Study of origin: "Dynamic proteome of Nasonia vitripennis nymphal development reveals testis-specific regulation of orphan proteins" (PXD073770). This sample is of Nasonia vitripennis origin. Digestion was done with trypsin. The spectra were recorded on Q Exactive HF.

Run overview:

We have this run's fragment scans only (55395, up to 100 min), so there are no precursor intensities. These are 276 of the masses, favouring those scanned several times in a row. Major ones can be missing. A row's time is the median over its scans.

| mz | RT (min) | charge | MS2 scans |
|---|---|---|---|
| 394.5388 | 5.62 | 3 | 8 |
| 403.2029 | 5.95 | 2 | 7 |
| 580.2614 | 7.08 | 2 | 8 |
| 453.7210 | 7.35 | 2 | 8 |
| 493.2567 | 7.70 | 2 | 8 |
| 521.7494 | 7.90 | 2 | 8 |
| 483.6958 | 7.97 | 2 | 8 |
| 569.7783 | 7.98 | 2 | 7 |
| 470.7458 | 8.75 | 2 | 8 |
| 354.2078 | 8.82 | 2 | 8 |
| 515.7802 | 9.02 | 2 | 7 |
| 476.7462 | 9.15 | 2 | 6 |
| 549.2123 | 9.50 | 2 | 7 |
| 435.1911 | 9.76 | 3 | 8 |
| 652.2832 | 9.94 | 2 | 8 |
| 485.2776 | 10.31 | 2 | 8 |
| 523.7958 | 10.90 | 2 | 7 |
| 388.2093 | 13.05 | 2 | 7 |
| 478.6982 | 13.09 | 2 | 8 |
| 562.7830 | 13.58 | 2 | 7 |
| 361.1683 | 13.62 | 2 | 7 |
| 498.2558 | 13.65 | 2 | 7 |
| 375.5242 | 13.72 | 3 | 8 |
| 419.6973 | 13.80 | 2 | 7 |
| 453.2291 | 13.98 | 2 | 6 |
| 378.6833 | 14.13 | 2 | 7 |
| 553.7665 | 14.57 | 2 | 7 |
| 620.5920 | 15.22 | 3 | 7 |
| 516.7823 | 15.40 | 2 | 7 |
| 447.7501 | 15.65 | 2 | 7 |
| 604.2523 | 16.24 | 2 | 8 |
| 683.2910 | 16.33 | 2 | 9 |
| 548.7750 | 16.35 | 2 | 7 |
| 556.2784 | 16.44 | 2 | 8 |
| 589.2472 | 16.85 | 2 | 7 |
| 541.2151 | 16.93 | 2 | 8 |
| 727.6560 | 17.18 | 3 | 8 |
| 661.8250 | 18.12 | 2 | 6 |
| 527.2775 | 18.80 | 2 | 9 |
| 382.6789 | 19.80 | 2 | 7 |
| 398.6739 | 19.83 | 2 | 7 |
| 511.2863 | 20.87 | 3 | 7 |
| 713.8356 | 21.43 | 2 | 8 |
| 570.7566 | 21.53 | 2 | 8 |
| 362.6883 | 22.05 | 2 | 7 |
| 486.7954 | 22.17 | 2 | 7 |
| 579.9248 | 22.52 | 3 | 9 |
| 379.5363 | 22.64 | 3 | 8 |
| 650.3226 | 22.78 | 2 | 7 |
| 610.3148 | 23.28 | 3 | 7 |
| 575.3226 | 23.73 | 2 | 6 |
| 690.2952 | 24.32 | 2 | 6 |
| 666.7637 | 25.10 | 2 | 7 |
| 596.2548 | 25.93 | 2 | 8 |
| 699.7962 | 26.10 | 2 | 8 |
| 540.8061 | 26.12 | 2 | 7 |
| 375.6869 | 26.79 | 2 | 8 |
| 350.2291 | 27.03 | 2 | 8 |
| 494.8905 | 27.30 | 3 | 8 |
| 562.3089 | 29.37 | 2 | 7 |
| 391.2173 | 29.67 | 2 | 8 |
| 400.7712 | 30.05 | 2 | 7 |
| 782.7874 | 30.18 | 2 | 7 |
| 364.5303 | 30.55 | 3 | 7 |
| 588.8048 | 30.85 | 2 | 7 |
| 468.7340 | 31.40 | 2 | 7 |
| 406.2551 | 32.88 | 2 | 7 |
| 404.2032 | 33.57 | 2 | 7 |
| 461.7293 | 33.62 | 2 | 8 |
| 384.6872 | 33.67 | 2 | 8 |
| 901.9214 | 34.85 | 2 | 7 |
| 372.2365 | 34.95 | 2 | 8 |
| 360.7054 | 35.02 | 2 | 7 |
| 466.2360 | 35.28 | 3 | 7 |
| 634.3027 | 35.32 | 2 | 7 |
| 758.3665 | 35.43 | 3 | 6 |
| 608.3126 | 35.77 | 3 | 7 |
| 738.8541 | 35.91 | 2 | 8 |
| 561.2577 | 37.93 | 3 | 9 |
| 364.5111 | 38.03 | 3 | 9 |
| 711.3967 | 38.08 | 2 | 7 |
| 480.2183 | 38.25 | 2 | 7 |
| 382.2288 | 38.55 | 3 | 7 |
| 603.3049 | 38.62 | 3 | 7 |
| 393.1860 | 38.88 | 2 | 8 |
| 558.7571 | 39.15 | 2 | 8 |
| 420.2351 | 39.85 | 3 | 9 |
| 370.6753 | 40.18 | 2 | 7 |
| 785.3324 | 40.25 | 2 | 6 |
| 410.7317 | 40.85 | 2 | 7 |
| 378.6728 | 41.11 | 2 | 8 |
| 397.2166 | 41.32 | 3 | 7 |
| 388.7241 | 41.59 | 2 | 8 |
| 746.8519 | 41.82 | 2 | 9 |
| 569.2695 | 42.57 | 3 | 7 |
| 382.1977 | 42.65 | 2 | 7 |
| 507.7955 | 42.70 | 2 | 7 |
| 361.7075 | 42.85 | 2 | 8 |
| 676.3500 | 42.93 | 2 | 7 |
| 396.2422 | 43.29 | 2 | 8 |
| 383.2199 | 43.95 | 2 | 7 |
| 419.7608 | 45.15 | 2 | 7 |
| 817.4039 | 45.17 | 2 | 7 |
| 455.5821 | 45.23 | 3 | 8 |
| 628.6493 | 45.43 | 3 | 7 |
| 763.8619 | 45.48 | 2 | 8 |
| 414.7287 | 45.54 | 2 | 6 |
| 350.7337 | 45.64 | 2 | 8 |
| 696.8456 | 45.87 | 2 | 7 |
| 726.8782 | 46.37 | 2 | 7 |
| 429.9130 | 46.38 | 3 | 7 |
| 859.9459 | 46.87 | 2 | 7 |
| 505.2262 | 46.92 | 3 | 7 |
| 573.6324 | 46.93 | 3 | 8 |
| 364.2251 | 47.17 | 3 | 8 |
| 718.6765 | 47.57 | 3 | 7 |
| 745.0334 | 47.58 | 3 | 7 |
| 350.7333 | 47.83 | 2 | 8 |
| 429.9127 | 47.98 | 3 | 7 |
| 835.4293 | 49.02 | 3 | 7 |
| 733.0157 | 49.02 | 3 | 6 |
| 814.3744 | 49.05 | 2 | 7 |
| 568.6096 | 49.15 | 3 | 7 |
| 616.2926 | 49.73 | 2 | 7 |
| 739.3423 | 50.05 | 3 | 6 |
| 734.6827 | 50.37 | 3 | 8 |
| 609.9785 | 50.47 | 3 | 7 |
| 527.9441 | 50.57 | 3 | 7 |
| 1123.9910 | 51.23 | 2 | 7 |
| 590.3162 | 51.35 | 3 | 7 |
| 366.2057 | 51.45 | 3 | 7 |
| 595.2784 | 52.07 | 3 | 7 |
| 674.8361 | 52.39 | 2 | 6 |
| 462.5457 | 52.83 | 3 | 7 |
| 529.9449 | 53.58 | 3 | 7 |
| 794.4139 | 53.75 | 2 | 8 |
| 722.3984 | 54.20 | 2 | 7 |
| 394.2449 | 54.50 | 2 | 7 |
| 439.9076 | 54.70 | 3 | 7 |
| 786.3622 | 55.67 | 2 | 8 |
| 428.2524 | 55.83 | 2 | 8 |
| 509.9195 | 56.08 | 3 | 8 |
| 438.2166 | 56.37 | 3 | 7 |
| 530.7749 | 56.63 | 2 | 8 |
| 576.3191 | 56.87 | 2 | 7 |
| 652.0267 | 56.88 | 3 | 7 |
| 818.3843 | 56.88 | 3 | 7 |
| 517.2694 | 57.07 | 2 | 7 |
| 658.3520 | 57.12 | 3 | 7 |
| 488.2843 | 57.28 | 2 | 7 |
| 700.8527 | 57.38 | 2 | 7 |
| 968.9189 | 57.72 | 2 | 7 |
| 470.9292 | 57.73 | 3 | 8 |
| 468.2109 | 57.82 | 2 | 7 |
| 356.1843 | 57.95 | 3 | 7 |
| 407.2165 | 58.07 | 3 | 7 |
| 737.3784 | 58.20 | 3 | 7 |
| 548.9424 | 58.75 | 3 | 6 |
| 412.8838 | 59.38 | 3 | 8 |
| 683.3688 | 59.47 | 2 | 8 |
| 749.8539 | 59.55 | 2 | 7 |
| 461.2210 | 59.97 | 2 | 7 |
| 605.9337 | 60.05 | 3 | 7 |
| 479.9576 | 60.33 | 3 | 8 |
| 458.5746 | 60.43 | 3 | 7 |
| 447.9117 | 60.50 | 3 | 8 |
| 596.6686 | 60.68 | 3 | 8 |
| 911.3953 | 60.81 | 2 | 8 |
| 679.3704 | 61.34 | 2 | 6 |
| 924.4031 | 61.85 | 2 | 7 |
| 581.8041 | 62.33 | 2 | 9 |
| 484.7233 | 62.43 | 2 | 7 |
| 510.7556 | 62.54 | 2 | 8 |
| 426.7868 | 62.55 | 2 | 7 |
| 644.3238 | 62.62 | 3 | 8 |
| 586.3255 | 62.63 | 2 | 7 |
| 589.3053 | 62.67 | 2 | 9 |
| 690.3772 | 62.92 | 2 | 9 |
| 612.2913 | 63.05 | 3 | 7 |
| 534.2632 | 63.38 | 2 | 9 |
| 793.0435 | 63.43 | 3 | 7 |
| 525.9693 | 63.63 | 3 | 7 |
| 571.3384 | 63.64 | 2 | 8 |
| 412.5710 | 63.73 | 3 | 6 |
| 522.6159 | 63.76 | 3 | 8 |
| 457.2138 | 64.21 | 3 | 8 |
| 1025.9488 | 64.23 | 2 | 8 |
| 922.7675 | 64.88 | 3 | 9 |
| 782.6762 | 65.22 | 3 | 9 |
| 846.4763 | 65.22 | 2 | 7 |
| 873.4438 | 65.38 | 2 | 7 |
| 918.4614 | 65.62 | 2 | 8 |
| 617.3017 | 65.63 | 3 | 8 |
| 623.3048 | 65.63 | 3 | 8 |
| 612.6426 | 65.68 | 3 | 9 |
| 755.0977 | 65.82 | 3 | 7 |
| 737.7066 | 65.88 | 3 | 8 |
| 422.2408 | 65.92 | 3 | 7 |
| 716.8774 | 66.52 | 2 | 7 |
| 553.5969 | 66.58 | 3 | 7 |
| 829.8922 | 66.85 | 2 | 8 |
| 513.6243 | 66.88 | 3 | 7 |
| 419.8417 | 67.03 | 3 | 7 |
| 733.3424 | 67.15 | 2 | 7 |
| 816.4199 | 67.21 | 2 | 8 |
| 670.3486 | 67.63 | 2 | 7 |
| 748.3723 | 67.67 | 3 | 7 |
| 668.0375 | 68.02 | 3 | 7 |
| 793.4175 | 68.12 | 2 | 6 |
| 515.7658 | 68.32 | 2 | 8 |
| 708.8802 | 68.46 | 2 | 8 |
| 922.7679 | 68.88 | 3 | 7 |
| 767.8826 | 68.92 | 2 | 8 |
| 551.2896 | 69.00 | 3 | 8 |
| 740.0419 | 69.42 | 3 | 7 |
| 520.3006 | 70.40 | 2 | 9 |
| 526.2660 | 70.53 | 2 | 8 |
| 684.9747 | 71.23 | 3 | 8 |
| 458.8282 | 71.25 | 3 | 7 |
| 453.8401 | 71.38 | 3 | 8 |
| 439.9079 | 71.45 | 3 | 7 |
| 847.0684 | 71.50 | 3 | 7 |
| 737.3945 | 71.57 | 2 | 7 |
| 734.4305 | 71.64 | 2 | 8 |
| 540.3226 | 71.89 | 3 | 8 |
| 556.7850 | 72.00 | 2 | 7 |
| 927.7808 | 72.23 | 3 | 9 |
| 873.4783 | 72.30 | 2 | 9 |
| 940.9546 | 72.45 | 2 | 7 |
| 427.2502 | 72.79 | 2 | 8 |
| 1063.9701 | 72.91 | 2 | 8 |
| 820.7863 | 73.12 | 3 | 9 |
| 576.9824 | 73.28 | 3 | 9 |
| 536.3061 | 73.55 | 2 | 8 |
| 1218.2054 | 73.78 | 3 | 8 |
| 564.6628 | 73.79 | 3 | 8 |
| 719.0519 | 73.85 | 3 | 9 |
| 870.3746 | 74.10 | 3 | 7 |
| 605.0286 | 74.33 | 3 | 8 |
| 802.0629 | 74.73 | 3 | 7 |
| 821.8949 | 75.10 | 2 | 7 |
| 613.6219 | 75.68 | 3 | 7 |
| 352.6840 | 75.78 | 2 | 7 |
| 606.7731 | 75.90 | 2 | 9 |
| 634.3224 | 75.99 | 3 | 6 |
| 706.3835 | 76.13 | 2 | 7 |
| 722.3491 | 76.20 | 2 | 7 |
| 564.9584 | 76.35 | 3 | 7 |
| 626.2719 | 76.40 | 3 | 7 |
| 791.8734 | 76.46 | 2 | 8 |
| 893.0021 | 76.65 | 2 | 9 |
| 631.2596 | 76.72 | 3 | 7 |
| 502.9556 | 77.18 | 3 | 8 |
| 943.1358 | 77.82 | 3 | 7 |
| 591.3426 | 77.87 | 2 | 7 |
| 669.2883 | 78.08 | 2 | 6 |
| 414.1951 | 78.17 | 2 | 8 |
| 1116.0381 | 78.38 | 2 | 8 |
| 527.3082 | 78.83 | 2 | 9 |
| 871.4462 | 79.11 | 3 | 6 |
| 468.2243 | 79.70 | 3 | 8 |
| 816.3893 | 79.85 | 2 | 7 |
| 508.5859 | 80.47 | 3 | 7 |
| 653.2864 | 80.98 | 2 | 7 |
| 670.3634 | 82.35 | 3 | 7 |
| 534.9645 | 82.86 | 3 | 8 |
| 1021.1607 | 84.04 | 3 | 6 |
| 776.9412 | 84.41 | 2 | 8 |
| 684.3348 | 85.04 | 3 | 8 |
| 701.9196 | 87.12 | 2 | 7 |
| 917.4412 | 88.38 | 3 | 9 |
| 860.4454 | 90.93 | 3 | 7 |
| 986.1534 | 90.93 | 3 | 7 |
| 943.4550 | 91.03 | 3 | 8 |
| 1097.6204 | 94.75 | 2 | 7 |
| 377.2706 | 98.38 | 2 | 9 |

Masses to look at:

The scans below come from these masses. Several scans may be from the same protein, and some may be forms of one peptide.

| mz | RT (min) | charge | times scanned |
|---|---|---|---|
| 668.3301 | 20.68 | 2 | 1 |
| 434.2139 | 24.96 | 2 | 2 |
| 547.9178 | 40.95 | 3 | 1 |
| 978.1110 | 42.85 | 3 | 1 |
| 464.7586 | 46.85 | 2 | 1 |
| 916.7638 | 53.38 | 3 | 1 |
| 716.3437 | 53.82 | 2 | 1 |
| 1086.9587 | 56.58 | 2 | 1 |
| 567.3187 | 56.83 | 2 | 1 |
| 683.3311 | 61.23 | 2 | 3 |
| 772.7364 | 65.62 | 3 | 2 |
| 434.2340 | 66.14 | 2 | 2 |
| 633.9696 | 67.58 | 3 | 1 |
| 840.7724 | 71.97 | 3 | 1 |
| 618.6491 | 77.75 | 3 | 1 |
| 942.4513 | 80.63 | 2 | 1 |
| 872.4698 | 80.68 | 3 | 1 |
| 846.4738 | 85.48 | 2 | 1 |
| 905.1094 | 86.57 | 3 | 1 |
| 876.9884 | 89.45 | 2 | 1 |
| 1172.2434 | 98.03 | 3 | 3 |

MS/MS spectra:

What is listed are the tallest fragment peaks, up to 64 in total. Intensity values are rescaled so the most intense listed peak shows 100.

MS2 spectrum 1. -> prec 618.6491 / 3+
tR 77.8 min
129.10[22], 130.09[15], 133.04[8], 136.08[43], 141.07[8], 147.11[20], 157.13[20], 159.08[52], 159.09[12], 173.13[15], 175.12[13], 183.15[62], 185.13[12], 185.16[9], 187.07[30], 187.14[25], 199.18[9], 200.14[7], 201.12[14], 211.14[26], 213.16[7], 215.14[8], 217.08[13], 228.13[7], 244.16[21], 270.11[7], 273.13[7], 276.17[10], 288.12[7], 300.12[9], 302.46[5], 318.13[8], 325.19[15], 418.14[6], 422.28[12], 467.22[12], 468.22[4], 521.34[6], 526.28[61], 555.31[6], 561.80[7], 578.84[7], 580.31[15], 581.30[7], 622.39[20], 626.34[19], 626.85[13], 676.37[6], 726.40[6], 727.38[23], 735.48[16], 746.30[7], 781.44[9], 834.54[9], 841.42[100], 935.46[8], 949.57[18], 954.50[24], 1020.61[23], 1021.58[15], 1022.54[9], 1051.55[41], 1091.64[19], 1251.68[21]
Hits:
#1 DATDTVC(+57.02)AADVLTVFKK 0.99
Source protein: S-methyl-5'-thioadenosine phosphorylase (100114672, A0A7M7IPE6)
Peak annotations: {"159.08": "a2", "187.07": "b2", "1020.61": "y9", "129.10": "y1-H2O", "1251.68": "y11", "622.39": "y5", "147.11": "y1", "1091.64": "y10", "626.34": "y11^2", "949.57": "y8", "735.48": "y6", "130.09": "y1-NH3", "422.28": "y3", "300.12": "internal-TDT-H2O", "834.54": "y7", "318.13": "internal-TDT", "133.04": "C(cam) immonium", "288.12": "b3", "270.11": "b3-H2O", "418.14": "internal-C(+57.02)AAD", "726.40": "y13^2", "521.34": "y4"}
Probably mixed in: LAPINFLYER [z=2] - y1 175.12, b2 185.13, y3 467.22, y4 580.31, y5 727.38, y6 841.42, y7 954.50, y8 1051.55

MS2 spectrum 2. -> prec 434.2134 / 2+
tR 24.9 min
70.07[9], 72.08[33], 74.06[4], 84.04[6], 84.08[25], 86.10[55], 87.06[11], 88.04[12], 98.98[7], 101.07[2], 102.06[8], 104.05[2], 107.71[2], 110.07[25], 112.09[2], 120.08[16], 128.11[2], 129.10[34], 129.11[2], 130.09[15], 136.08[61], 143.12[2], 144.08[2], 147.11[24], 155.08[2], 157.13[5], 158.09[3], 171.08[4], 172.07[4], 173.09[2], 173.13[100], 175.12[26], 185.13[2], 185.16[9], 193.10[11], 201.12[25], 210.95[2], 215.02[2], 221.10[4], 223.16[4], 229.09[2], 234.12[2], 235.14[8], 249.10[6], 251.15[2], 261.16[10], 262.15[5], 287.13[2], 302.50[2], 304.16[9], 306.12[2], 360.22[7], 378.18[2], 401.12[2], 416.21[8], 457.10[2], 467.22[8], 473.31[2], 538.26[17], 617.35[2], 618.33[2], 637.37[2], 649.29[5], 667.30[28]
Hits:
#1 SLEAYER 0.99
Source protein: cAMP-dependent protein kinase type II regulatory subunit (A0A7M7R1D0)
Peak annotations: {"173.13": "a2", "136.08": "Y immonium", "86.10": "L/I immonium", "667.30": "y5", "175.12": "y1", "201.12": "b2", "538.26": "y4", "304.16": "y2", "102.06": "E immonium", "467.22": "y3", "84.04": "E-H2O immonium", "649.29": "y5-H2O", "158.09": "y1-NH3", "112.09": "R-NH3 immonium", "129.11": "R immonium", "287.13": "y2-NH3"}
Probably mixed in: NGGYLVGGK [z=2] - y1 147.11, b2 172.07, b3 229.09, y3 261.16, y4 360.22, y5 473.31

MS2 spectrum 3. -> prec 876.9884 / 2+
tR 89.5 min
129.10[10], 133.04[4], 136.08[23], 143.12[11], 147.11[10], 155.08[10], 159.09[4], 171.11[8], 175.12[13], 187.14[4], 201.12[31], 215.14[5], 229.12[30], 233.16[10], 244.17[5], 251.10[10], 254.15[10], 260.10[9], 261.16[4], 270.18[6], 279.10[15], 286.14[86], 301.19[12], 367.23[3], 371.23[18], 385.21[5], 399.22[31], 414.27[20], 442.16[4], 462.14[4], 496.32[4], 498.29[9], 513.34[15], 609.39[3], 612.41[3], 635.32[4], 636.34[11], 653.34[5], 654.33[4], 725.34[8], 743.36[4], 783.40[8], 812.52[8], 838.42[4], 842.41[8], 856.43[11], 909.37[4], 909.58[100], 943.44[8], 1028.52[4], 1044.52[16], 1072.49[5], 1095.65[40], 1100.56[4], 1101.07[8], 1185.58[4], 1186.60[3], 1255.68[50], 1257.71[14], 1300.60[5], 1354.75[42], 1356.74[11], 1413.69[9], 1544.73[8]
Hits:
#1 DIGIVC(+57.02)WPSLVVLGPK 0.99
Source protein: Thioredoxin domain-containing protein (A0A7M7LMU8)
Peak annotations: {"909.58": "y9", "286.14": "b3", "1255.68": "y11", "1354.75": "y12", "1095.65": "y10", "201.12": "a2", "399.22": "b4", "229.12": "b2", "414.27": "y4", "371.23": "a4", "513.34": "y5", "301.19": "y3", "143.12": "internal-IG-CO", "147.11": "y1", "129.10": "y1-H2O", "155.08": "internal-GP", "498.29": "b5", "260.10": "internal-VC(+57.02)", "812.52": "y8", "171.11": "internal-IG", "244.17": "y2", "159.09": "W immonium", "133.04": "C(cam) immonium", "496.32": "y5-NH3", "367.23": "internal-VLGP", "612.41": "y6", "609.39": "internal-PSLVVL"}

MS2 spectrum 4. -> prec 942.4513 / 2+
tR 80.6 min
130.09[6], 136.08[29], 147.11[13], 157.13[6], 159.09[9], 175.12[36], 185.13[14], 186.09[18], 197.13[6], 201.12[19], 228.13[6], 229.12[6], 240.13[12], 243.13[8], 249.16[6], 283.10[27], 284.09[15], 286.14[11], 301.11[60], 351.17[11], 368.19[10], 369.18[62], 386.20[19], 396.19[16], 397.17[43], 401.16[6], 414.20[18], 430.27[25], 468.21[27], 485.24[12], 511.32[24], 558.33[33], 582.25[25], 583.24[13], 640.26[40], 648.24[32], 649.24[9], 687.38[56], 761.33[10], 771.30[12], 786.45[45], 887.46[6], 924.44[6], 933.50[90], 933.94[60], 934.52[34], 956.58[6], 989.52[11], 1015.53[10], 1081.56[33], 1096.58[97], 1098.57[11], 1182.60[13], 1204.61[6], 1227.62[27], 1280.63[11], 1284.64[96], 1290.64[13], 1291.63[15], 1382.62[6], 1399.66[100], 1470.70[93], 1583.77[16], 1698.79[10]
Hits:
#1 QGDIADGMYFVEQGVVR 0.99
Source protein: cAMP-dependent protein kinase type II regulatory subunit (A0A7M7R1D0)
Peak annotations: {"1399.66": "y12", "1096.58": "y9", "1284.64": "y11", "1470.70": "y13", "301.11": "b3", "933.94": "prec-NH3^2", "687.38": "y6", "786.45": "y7", "397.17": "b4-NH3", "640.26": "b7-NH3", "175.12": "y1", "558.33": "y5", "136.08": "Y immonium", "468.21": "b5-NH3", "283.10": "b3-H2O", "1227.62": "y10", "582.25": "b6-H2O", "430.27": "y4", "386.20": "a4", "201.12": "internal-DI-CO", "414.20": "b4", "186.09": "b2", "396.19": "b4-H2O", "1583.77": "y14", "284.09": "b3-NH3", "185.13": "internal-IA", "583.24": "b6-NH3", "485.24": "b5", "771.30": "b8-NH3", "286.14": "internal-GDI", "1698.79": "y15", "157.13": "internal-IA-CO", "229.12": "internal-DI"}

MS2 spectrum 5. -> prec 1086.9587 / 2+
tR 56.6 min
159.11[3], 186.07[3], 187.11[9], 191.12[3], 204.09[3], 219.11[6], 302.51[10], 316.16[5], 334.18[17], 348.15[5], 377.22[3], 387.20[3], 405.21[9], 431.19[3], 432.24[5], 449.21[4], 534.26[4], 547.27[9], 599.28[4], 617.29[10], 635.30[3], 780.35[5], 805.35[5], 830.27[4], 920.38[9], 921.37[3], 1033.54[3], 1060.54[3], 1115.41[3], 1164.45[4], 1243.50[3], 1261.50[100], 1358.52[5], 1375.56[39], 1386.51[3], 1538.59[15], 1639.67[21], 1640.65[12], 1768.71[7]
Hits:
#1 SVFAETYNPEDDEEDEGVK 0.99
Source protein: cAMP-dependent protein kinase type II regulatory subunit (A0A7M7R1D0)
Peak annotations: {"1261.50": "y11", "1375.56": "y12", "1639.67": "y14", "334.18": "b3", "1538.59": "y13", "617.29": "b6-H2O", "547.27": "y5", "405.21": "b4", "187.11": "b2", "920.38": "y8", "1768.71": "y15", "219.11": "internal-FA", "805.35": "y7", "316.16": "b3-H2O", "780.35": "b7-H2O", "432.24": "y4", "348.15": "internal-FAE", "1358.52": "y12-NH3", "1164.45": "y10", "534.26": "b5", "1243.50": "y11-H2O", "387.20": "b4-H2O", "159.11": "a2", "191.12": "internal-FA-CO", "635.30": "b6", "377.22": "a4"}

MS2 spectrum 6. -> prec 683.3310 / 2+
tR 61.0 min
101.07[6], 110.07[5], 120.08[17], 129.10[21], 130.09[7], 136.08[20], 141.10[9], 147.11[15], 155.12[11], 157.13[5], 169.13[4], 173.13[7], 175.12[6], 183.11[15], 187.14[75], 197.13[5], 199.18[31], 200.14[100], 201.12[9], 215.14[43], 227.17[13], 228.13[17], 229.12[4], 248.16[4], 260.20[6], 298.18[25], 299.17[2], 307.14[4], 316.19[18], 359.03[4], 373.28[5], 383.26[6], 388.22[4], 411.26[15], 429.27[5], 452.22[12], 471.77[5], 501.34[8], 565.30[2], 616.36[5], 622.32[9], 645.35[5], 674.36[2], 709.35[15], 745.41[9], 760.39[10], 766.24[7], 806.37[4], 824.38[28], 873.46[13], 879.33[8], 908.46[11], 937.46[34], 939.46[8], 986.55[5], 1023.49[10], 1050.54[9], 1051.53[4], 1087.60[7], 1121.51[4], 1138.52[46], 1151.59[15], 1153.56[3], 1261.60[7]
Hits:
#1 NIDDYEDQLIK 0.99
Source protein: cAMP-dependent protein kinase type II regulatory subunit (A0A7M7R1D0)
Peak annotations: {"200.14": "a2", "1138.52": "y9", "129.10": "y1-H2O", "136.08": "Y immonium", "228.13": "b2", "147.11": "y1", "908.46": "y7", "1023.49": "y8", "745.41": "y6", "501.34": "y4", "130.09": "y1-NH3", "101.07": "Q immonium", "260.20": "y2", "616.36": "y5", "373.28": "y3"}
Probably mixed in: TLTIIDSGIGM(+15.99)TK [z=2] - b2 215.14, y2 248.16, b3 316.19, b4 429.27, y4 452.22, y5 565.30, y6 622.32, y7 709.35, y8 824.38, y9 937.46, y10 1050.54, y11 1151.59

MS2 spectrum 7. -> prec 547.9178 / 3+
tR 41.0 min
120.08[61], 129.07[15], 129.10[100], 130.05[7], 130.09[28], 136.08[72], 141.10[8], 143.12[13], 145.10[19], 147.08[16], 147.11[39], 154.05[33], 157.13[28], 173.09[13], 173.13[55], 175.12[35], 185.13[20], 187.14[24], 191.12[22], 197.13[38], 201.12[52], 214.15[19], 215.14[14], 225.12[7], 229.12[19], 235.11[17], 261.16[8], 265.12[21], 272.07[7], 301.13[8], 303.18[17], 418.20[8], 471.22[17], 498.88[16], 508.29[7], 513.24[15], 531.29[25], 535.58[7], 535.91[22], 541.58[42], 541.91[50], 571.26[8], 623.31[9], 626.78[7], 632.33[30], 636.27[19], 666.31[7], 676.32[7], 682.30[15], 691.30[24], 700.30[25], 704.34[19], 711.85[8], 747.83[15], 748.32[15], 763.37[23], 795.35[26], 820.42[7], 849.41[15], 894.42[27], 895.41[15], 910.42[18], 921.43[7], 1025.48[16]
Hits: not identified

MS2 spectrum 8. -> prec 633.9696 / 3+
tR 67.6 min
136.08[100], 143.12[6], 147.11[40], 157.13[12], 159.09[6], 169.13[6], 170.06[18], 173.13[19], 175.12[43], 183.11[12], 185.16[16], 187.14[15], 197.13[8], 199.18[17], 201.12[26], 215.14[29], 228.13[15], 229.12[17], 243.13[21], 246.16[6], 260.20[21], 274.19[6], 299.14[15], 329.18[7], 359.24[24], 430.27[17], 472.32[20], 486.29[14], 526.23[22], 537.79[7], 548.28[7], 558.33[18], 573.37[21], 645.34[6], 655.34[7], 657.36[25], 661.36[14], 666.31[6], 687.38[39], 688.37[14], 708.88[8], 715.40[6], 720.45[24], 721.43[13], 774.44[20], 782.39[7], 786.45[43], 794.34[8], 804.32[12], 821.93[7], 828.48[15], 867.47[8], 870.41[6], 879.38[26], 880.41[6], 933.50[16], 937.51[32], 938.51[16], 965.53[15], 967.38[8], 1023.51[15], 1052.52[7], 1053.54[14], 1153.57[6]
Compared with scan 4, this peptide measures about 16.00 Da heavier. Recurring here: scan 4's y1, y4, y5, y6 and y7.
Hits:
#1 QGDIADGM(+15.99)YFVEQGVVR 0.99
Source protein: cAMP-dependent protein kinase type II regulatory subunit (A0A7M7R1D0)
Peak annotations: {"136.08": "Y immonium", "175.12": "y1", "786.45": "y7", "687.38": "y6", "558.33": "y5", "430.27": "y4", "933.50": "y8", "804.32": "b8", "967.38": "b9", "274.19": "y2"}
Probably mixed in: RVYEILYHLTQPEIK [z=3] - y1 147.11, y2 260.20, y4 486.29, b4 548.28, b5 661.36, y6 715.40, y7 828.48, b7 937.51, y8 965.53

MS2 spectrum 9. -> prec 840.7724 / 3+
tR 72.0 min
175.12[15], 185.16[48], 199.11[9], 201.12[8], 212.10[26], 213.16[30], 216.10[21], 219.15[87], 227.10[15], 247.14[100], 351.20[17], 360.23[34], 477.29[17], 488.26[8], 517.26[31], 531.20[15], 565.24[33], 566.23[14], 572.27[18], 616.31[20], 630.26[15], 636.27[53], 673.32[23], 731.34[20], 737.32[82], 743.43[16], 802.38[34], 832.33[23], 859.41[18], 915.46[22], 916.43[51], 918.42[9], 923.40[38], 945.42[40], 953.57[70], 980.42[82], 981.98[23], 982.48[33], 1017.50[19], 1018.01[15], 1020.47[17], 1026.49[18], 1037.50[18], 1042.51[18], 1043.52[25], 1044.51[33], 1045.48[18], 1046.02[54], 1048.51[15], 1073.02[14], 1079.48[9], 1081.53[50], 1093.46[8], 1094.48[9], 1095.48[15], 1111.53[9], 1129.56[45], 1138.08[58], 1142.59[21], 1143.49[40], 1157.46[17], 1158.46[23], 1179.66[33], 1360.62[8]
Hits: no confident match

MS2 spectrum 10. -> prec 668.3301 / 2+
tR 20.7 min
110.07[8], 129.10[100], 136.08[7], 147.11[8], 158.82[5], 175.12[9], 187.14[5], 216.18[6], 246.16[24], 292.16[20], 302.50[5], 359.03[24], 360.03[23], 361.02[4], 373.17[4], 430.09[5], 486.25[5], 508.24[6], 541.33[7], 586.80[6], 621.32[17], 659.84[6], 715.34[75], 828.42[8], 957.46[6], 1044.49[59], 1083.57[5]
Hits:
#1 YKSEIPQEDAR 0.99
Source protein: S-methyl-5'-thioadenosine phosphorylase (100114672, A0A7M7IPE6)
Peak annotations: {"715.34": "y6", "1044.49": "y9", "246.16": "y2", "292.16": "b2", "621.32": "b5", "175.12": "y1", "828.42": "y7", "136.08": "Y immonium", "957.46": "y8", "586.80": "y10^2", "508.24": "b4"}

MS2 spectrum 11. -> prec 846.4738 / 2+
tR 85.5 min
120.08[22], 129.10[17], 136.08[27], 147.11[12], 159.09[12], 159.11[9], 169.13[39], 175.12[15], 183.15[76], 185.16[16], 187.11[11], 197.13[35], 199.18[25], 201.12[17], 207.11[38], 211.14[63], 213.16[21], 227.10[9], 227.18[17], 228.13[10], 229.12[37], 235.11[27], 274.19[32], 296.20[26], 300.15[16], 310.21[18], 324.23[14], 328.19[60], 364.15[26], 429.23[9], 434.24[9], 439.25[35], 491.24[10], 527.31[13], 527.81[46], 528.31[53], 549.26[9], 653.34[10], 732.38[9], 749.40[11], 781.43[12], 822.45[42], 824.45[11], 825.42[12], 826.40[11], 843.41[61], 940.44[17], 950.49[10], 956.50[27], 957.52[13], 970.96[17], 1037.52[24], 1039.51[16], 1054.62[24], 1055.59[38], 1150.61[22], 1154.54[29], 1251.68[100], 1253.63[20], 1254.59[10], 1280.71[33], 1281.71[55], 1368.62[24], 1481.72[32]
Hits:
#1 IDVLPVVLPAEAWNR 0.90
Source protein: Thioredoxin domain-containing protein (A0A7M7LMU8)
Peak annotations: {"1251.68": "y11", "843.41": "y7", "328.19": "b3", "229.12": "b2", "956.50": "y8", "296.20": "internal-PVV", "310.21": "internal-VLP", "201.12": "a2", "175.12": "y1", "781.43": "y14-NH3^2", "159.09": "W immonium"}

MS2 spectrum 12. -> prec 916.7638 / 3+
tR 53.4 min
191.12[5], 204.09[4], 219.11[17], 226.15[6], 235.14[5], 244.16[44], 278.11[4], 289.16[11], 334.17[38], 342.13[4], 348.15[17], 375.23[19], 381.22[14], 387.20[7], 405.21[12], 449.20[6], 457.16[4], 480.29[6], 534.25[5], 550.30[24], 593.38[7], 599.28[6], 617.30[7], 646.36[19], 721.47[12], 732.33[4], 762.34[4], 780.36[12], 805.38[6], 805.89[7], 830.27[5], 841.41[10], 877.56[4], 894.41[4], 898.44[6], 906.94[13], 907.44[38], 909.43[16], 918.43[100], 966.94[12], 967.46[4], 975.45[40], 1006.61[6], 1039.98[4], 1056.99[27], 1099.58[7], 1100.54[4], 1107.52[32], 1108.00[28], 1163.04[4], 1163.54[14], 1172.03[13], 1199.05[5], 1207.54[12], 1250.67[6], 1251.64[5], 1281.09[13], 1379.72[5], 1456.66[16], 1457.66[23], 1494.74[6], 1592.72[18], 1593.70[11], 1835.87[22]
Hits:
#1 SVFAETYNPEDDEEDEGVKIVHPK at M+1 0.99
Source protein: cAMP-dependent protein kinase type II regulatory subunit (A0A7M7R1D0)
Peak annotations: {"918.43": "y16^2", "244.16": "y2", "975.45": "y17^2", "334.17": "b3", "1107.52": "y19^2", "1056.99": "y18^2", "1835.87": "y16", "1592.72": "y14-NH3", "219.11": "internal-FA", "348.15": "internal-FAE", "909.43": "y16-H2O^2", "381.22": "y3", "1163.54": "y20-NH3^2", "1172.03": "y20^2", "1281.09": "y22^2", "405.21": "b4", "1207.54": "y21^2", "721.47": "y6", "780.36": "b7-H2O", "966.94": "y17-NH3^2", "387.20": "b4-H2O", "593.38": "y5", "617.30": "b6-H2O", "805.89": "y14^2 M+1", "805.38": "y14^2", "1006.61": "y9", "449.20": "internal-FAET", "1494.74": "y13", "480.29": "y4", "226.15": "y2-H2O", "1250.67": "y11", "1199.05": "y21-NH3^2", "191.12": "y3^2", "534.25": "b5", "1379.72": "y12", "342.13": "internal-PED", "457.16": "internal-PEDD", "1163.04": "y20-H2O^2", "877.56": "y8", "894.41": "b8-H2O", "278.11": "internal-YN"}

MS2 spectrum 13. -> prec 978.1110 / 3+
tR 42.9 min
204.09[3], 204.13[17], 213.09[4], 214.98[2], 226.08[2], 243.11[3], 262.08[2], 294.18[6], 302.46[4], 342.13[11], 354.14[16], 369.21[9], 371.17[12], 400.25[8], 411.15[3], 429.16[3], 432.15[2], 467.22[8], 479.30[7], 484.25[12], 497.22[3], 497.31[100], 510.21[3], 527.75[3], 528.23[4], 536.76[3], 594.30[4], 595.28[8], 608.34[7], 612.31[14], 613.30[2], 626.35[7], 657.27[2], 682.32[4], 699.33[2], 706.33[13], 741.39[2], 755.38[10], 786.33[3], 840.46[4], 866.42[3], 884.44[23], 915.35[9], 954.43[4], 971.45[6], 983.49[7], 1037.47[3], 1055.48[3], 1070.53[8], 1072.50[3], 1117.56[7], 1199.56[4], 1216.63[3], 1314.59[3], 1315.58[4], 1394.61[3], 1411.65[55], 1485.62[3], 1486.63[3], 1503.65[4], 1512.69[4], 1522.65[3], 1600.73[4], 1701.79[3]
Hits:
#1 QNQLQSSGQTC(+57.02)TSTPDESVEEEPPVGK 0.99
Source protein: cAMP-dependent protein kinase type II regulatory subunit (A0A7M7R1D0)
Peak annotations: {"497.31": "y5", "1411.65": "y13", "884.44": "y8", "204.13": "y2", "354.14": "b3-NH3", "612.31": "b5", "706.33": "y13^2", "484.25": "b4", "371.17": "b3", "342.13": "internal-PDE", "755.38": "y7", "1070.53": "y10", "595.28": "b5-NH3", "400.25": "y4", "467.22": "b4-NH3", "983.49": "y9", "626.35": "y6", "608.34": "y6-H2O", "971.45": "b9", "294.18": "internal-PPV", "682.32": "b6-NH3", "213.09": "internal-PD", "1600.73": "b15-H2O", "954.43": "b9-NH3", "1512.69": "y14", "1199.56": "y11", "594.30": "b5-H2O", "1503.65": "b14-H2O", "1315.58": "b12-H2O", "429.16": "internal-PDES", "1072.50": "b10", "1314.59": "y12", "1055.48": "b10-NH3", "866.42": "y8-H2O", "243.11": "b2", "1394.61": "y13-NH3", "657.27": "internal-PDESVE", "699.33": "b6", "262.08": "internal-TC(+57.02)", "226.08": "b2-NH3"}

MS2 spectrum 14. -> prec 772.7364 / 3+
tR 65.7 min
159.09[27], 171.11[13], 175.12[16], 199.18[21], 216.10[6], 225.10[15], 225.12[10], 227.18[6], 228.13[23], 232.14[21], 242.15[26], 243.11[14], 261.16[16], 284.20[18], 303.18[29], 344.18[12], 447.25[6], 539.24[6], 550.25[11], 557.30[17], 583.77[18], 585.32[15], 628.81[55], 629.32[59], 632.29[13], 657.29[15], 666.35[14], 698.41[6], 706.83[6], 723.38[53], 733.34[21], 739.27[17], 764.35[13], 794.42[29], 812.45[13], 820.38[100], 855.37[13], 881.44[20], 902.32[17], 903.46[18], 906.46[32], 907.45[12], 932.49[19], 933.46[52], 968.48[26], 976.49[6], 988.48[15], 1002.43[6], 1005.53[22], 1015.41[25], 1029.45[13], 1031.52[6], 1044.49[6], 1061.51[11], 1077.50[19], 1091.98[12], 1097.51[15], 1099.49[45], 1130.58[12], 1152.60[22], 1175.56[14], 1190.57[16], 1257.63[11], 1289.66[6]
Hits: unidentified

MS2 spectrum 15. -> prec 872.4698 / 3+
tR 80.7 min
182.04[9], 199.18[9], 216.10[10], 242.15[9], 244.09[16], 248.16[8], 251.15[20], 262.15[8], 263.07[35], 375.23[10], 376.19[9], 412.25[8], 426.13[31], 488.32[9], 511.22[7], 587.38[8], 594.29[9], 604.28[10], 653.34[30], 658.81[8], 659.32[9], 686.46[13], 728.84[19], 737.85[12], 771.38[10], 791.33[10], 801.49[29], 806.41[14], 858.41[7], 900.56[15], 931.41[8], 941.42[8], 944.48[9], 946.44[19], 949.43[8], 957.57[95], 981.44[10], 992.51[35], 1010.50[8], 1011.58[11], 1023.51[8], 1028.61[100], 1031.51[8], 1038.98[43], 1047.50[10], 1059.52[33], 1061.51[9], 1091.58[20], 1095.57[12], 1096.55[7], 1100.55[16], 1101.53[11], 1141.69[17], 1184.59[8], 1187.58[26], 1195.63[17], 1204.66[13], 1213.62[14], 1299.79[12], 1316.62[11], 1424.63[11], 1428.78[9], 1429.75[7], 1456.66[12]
Hits:
#1 NEFGRPSSALQEGTIAGVDVVLLSR 0.90
Source protein: S-methyl-5'-thioadenosine phosphorylase (100114672, A0A7M7IPE6)
Peak annotations: {"1028.61": "y10", "957.57": "y9", "1059.52": "b10", "801.49": "y7", "1187.58": "b11", "946.44": "b9", "728.84": "b14-H2O^2", "1141.69": "y11", "244.09": "b2", "900.56": "y8", "686.46": "y6", "1299.79": "y13", "737.85": "b14^2", "1456.66": "b14-H2O", "1316.62": "b12", "1011.58": "y10-NH3", "604.28": "b5", "375.23": "y3", "216.10": "a2", "242.15": "internal-LQ", "594.29": "b11^2", "659.32": "b12^2 M+1", "488.32": "y4", "658.81": "b12^2", "587.38": "y5", "262.15": "y2", "858.41": "b17^2"}

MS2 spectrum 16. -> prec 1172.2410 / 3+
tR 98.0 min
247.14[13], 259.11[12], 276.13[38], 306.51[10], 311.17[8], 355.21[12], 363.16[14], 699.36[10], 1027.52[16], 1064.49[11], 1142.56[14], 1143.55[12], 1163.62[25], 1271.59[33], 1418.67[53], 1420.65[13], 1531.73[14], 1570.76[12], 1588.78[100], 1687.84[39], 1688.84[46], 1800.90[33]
Hits: none found

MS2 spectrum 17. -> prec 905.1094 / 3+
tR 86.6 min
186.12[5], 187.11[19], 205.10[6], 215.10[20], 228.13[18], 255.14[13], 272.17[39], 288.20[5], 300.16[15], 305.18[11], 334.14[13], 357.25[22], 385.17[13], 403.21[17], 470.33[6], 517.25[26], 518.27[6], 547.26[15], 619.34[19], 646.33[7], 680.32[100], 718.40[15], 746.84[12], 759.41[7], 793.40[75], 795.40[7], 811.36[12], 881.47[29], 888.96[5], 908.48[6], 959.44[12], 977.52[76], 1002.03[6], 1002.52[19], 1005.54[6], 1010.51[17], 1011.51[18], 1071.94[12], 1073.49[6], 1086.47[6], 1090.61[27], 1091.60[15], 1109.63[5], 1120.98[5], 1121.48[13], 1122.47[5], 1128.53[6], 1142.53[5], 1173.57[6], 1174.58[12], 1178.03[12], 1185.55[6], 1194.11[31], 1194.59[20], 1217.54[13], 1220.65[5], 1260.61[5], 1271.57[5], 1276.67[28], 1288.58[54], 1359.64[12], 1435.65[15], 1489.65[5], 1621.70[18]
Hits:
#1 DTLIHTYDNSGAFGELALLYNMPR at M+2 0.99
Source protein: cAMP-dependent protein kinase type II regulatory subunit (A0A7M7R1D0)
Peak annotations: {"680.32": "y5", "977.52": "y8", "793.40": "y6", "1288.58": "b12", "272.17": "y2", "1276.67": "y11", "1090.61": "y9", "517.25": "y4", "1621.70": "b15", "403.21": "y3", "300.16": "internal-GEL", "1435.65": "b13", "255.14": "y2-NH3", "1217.54": "b11", "334.14": "internal-FGE", "811.36": "b15^2", "959.44": "b8", "746.84": "b14^2", "205.10": "internal-FG", "1073.49": "b9", "1260.61": "b23-NH3^2"}

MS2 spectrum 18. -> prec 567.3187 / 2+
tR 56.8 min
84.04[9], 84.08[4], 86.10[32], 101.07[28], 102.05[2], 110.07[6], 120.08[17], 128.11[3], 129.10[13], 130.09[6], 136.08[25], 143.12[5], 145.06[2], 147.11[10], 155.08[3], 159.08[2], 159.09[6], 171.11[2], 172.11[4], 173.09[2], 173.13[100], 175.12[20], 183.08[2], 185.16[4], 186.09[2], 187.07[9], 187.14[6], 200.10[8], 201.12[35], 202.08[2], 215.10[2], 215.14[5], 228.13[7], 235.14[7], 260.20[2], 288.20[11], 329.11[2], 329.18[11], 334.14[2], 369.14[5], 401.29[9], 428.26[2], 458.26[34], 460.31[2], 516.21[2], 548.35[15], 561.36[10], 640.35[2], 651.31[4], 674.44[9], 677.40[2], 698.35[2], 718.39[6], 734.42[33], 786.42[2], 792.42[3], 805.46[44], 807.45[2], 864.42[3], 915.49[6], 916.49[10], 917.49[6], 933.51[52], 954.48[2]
Hits:
#1 TVQAGEFIIR 0.99
Source protein: cAMP-dependent protein kinase type II regulatory subunit (A0A7M7R1D0)
Peak annotations: {"173.13": "a2", "933.51": "y8", "805.46": "y7", "201.12": "b2", "458.26": "y8-H2O^2", "734.42": "y6", "86.10": "L/I immonium", "101.07": "Q immonium", "175.12": "y1", "120.08": "F immonium", "548.35": "y4", "288.20": "y2", "329.18": "b3", "916.49": "y8-NH3", "187.07": "internal-GE", "84.04": "E-H2O immonium", "401.29": "y3", "200.10": "internal-QA", "228.13": "internal-VQ", "172.11": "internal-QA-CO", "677.40": "y5", "334.14": "internal-GEF", "102.05": "E immonium", "159.08": "internal-GE-CO"}

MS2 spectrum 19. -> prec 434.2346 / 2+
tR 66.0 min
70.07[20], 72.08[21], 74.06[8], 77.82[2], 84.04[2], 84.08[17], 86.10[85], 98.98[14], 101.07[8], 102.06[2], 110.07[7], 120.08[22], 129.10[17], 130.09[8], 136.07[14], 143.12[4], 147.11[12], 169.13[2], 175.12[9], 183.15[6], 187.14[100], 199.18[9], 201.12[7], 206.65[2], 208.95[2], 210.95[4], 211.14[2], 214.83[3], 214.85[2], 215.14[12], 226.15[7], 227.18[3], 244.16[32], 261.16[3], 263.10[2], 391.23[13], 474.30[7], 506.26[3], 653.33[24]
Hits:
#1 TIFDFPK 0.99
Source protein: Protein kinase domain-containing protein (100124216, A0A7M7G9J9)
Peak annotations: {"187.14": "a2", "86.10": "L/I immonium", "244.16": "y2", "653.33": "y5", "120.08": "F immonium", "70.07": "P immonium", "84.08": "K-NH3 immonium", "129.10": "y1-H2O", "391.23": "y3", "147.11": "y1", "215.14": "b2", "74.06": "a1", "130.09": "y1-NH3", "226.15": "y2-H2O", "261.16": "internal-IF", "506.26": "y4", "263.10": "internal-FD"}

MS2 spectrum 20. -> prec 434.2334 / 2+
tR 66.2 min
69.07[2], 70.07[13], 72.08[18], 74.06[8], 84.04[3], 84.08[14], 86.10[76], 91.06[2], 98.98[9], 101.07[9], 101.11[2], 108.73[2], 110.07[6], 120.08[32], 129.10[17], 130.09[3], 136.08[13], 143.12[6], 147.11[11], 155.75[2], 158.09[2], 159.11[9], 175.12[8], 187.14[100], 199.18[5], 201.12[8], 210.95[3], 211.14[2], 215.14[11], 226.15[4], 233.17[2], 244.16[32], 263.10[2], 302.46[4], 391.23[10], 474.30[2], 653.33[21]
Same precursor as scan 19 and at about the same time. Shared peaks include scan 19's b2, y1, y2, y3 and y5.
Hits:
#1 TIFDFPK 0.95
Source protein: Protein kinase domain-containing protein (100124216, A0A7M7G9J9)
Peak annotations: {"187.14": "a2", "86.10": "L/I immonium", "120.08": "F immonium", "244.16": "y2", "653.33": "y5", "129.10": "y1-H2O", "84.08": "K-NH3 immonium", "70.07": "P immonium", "147.11": "y1", "215.14": "b2", "391.23": "y3", "74.06": "a1", "226.15": "y2-H2O", "130.09": "y1-NH3", "101.11": "K immonium", "263.10": "internal-FD"}

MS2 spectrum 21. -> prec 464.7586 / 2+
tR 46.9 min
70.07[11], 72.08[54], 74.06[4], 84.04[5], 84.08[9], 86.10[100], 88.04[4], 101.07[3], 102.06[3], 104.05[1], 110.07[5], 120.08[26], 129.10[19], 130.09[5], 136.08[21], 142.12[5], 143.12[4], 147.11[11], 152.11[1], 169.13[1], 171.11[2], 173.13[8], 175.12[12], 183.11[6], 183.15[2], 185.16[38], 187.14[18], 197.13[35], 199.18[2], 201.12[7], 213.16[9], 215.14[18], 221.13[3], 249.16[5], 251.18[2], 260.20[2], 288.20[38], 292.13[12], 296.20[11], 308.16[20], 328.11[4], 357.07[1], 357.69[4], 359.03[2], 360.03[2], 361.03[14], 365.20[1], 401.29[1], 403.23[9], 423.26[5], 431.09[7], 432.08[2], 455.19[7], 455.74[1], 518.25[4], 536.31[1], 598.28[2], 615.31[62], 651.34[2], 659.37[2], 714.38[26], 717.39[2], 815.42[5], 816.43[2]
Hits:
#1 ITVPDDLR 0.99
Source protein: cAMP-dependent protein kinase type II regulatory subunit (A0A7M7R1D0)
Peak annotations: {"86.10": "L/I immonium", "615.31": "y5", "72.08": "V immonium", "288.20": "y2", "197.13": "b2-H2O", "714.38": "y6", "308.16": "y5^2", "215.14": "b2", "187.14": "a2", "175.12": "y1", "296.20": "b3-H2O", "70.07": "P immonium", "403.23": "y3", "173.13": "internal-TV-CO", "201.12": "internal-TV", "183.11": "internal-TV-H2O", "815.42": "y7", "88.04": "D immonium", "518.25": "y4", "357.69": "y6^2", "328.11": "internal-PDD", "74.06": "T immonium", "598.28": "y5-NH3"}

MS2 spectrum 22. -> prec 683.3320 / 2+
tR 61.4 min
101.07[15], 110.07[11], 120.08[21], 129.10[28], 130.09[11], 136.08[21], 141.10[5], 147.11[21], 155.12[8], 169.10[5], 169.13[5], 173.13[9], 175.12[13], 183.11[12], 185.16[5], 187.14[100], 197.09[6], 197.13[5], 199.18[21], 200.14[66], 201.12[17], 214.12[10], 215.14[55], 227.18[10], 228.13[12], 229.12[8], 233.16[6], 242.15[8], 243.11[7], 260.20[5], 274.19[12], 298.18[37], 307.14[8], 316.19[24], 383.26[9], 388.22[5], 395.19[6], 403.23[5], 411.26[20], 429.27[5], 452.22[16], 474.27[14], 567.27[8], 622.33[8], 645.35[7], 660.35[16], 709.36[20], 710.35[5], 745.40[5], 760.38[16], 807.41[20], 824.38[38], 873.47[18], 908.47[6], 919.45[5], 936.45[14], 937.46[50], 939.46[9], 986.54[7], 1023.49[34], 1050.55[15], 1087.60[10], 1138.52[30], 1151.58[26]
Same precursor as scan 6 and at about the same time. The peaks in common include that scan's b2, y1, y2, y6, y7, y8 and y9.
Hits:
#1 NIDDYEDQLIK 0.99
Source protein: cAMP-dependent protein kinase type II regulatory subunit (A0A7M7R1D0)
Peak annotations: {"200.14": "a2", "1023.49": "y8", "1138.52": "y9", "129.10": "y1-H2O", "147.11": "y1", "136.08": "Y immonium", "101.07": "Q immonium", "228.13": "b2", "130.09": "y1-NH3", "908.47": "y7", "260.20": "y2", "745.40": "y6"}
Probably mixed in: TLTIIDSGIGM(+15.99)TK [z=2] - b2 215.14, b3 316.19, y3 395.19, b4 429.27, y4 452.22, y7 709.36, y8 824.38, y9 937.46, y10 1050.55

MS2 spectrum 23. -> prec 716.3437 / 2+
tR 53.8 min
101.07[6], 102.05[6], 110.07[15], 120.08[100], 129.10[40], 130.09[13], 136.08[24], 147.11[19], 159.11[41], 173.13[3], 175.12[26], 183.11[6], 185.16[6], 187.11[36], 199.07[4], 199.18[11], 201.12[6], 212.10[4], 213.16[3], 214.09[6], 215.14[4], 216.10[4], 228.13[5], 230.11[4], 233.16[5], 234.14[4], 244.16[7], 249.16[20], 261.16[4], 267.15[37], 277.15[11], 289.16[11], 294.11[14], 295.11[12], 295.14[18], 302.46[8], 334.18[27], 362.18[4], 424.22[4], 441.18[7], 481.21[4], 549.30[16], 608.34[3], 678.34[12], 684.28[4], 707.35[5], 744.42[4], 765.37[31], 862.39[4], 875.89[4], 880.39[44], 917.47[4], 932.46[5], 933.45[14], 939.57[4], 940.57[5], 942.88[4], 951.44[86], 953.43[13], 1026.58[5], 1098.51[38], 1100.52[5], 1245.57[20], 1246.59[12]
Hits:
#1 SVFFADSESSTVR 0.99
Source protein: Thioredoxin domain-containing protein (A0A7M7LMU8)
Peak annotations: {"120.08": "F immonium", "951.44": "y9", "880.39": "y8", "159.11": "a2", "1098.51": "y10", "267.15": "internal-FF-CO", "187.11": "b2", "765.37": "y7", "334.18": "b3", "175.12": "y1", "1245.57": "y11", "295.14": "internal-FF", "549.30": "y5", "678.34": "y6", "102.05": "E immonium", "201.12": "internal-TV", "183.11": "internal-TV-H2O", "862.39": "y8-H2O", "481.21": "internal-FFAD", "173.13": "internal-TV-CO"}

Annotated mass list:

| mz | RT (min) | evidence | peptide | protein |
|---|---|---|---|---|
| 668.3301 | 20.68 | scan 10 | YKSEIPQEDAR | S-methyl-5'-thioadenosine phosphorylase (A0A7M7IPE6) |
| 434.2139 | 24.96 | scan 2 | SLEAYER | cAMP-dependent protein kinase type II regulatory subunit (A0A7M7R1D0) |
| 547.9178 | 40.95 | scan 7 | unassigned | - |
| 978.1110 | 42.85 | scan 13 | QNQLQSSGQTC(+57.02)TSTPDESVEEEPPVGK | cAMP-dependent protein kinase type II regulatory subunit (A0A7M7R1D0) |
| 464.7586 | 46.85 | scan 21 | ITVPDDLR | cAMP-dependent protein kinase type II regulatory subunit (A0A7M7R1D0) |
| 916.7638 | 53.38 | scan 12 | SVFAETYNPEDDEEDEGVKIVHPK at M+1 | cAMP-dependent protein kinase type II regulatory subunit (A0A7M7R1D0) |
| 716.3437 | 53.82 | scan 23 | SVFFADSESSTVR | Thioredoxin domain-containing protein (A0A7M7LMU8) |
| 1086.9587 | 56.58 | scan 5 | SVFAETYNPEDDEEDEGVK | cAMP-dependent protein kinase type II regulatory subunit (A0A7M7R1D0) |
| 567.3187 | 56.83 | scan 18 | TVQAGEFIIR | cAMP-dependent protein kinase type II regulatory subunit (A0A7M7R1D0) |
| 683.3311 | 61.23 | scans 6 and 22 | NIDDYEDQLIK | cAMP-dependent protein kinase type II regulatory subunit (A0A7M7R1D0) |
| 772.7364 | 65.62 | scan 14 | unassigned | - |
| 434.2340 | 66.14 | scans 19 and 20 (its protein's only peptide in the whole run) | TIFDFPK | Protein kinase domain-containing protein (A0A7M7G9J9) (rests on one peptide) |
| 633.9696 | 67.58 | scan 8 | QGDIADGM(+15.99)YFVEQGVVR | cAMP-dependent protein kinase type II regulatory subunit (A0A7M7R1D0) |
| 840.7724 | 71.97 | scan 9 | unassigned | - |
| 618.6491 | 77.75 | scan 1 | DATDTVC(+57.02)AADVLTVFKK | S-methyl-5'-thioadenosine phosphorylase (A0A7M7IPE6) |
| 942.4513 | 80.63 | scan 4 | QGDIADGMYFVEQGVVR | cAMP-dependent protein kinase type II regulatory subunit (A0A7M7R1D0) |
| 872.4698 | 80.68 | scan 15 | NEFGRPSSALQEGTIAGVDVVLLSR | S-methyl-5'-thioadenosine phosphorylase (A0A7M7IPE6) |
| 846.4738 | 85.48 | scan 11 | IDVLPVVLPAEAWNR | Thioredoxin domain-containing protein (A0A7M7LMU8) |
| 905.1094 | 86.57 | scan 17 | DTLIHTYDNSGAFGELALLYNMPR at M+2 | cAMP-dependent protein kinase type II regulatory subunit (A0A7M7R1D0) |
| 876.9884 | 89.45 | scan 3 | DIGIVC(+57.02)WPSLVVLGPK | Thioredoxin domain-containing protein (A0A7M7LMU8) |
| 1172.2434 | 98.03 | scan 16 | unassigned | - |

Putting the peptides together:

- Scans 1, 10 and 15: 3 peptides of S-methyl-5'-thioadenosine phosphorylase (100114672, A0A7M7IPE6). These scans cover residues 26-61 and 227-243 of its 283 residues.
- Scans 2, 4, 5, 6, 8, 12, 13, 17, 18, 21 and 22: 9 peptides of cAMP-dependent protein kinase type II regulatory subunit (A0A7M7R1D0). These scans cover residues 50-57, 91-117, 125-148, 185-194, 216-239, 286-292, 313-329 and 396-406 of its 418 residues.
- Scans 3, 11 and 23: 3 peptides of Thioredoxin domain-containing protein (A0A7M7LMU8). These scans cover residues 230-245, 501-513 and 635-649 of its 768 residues.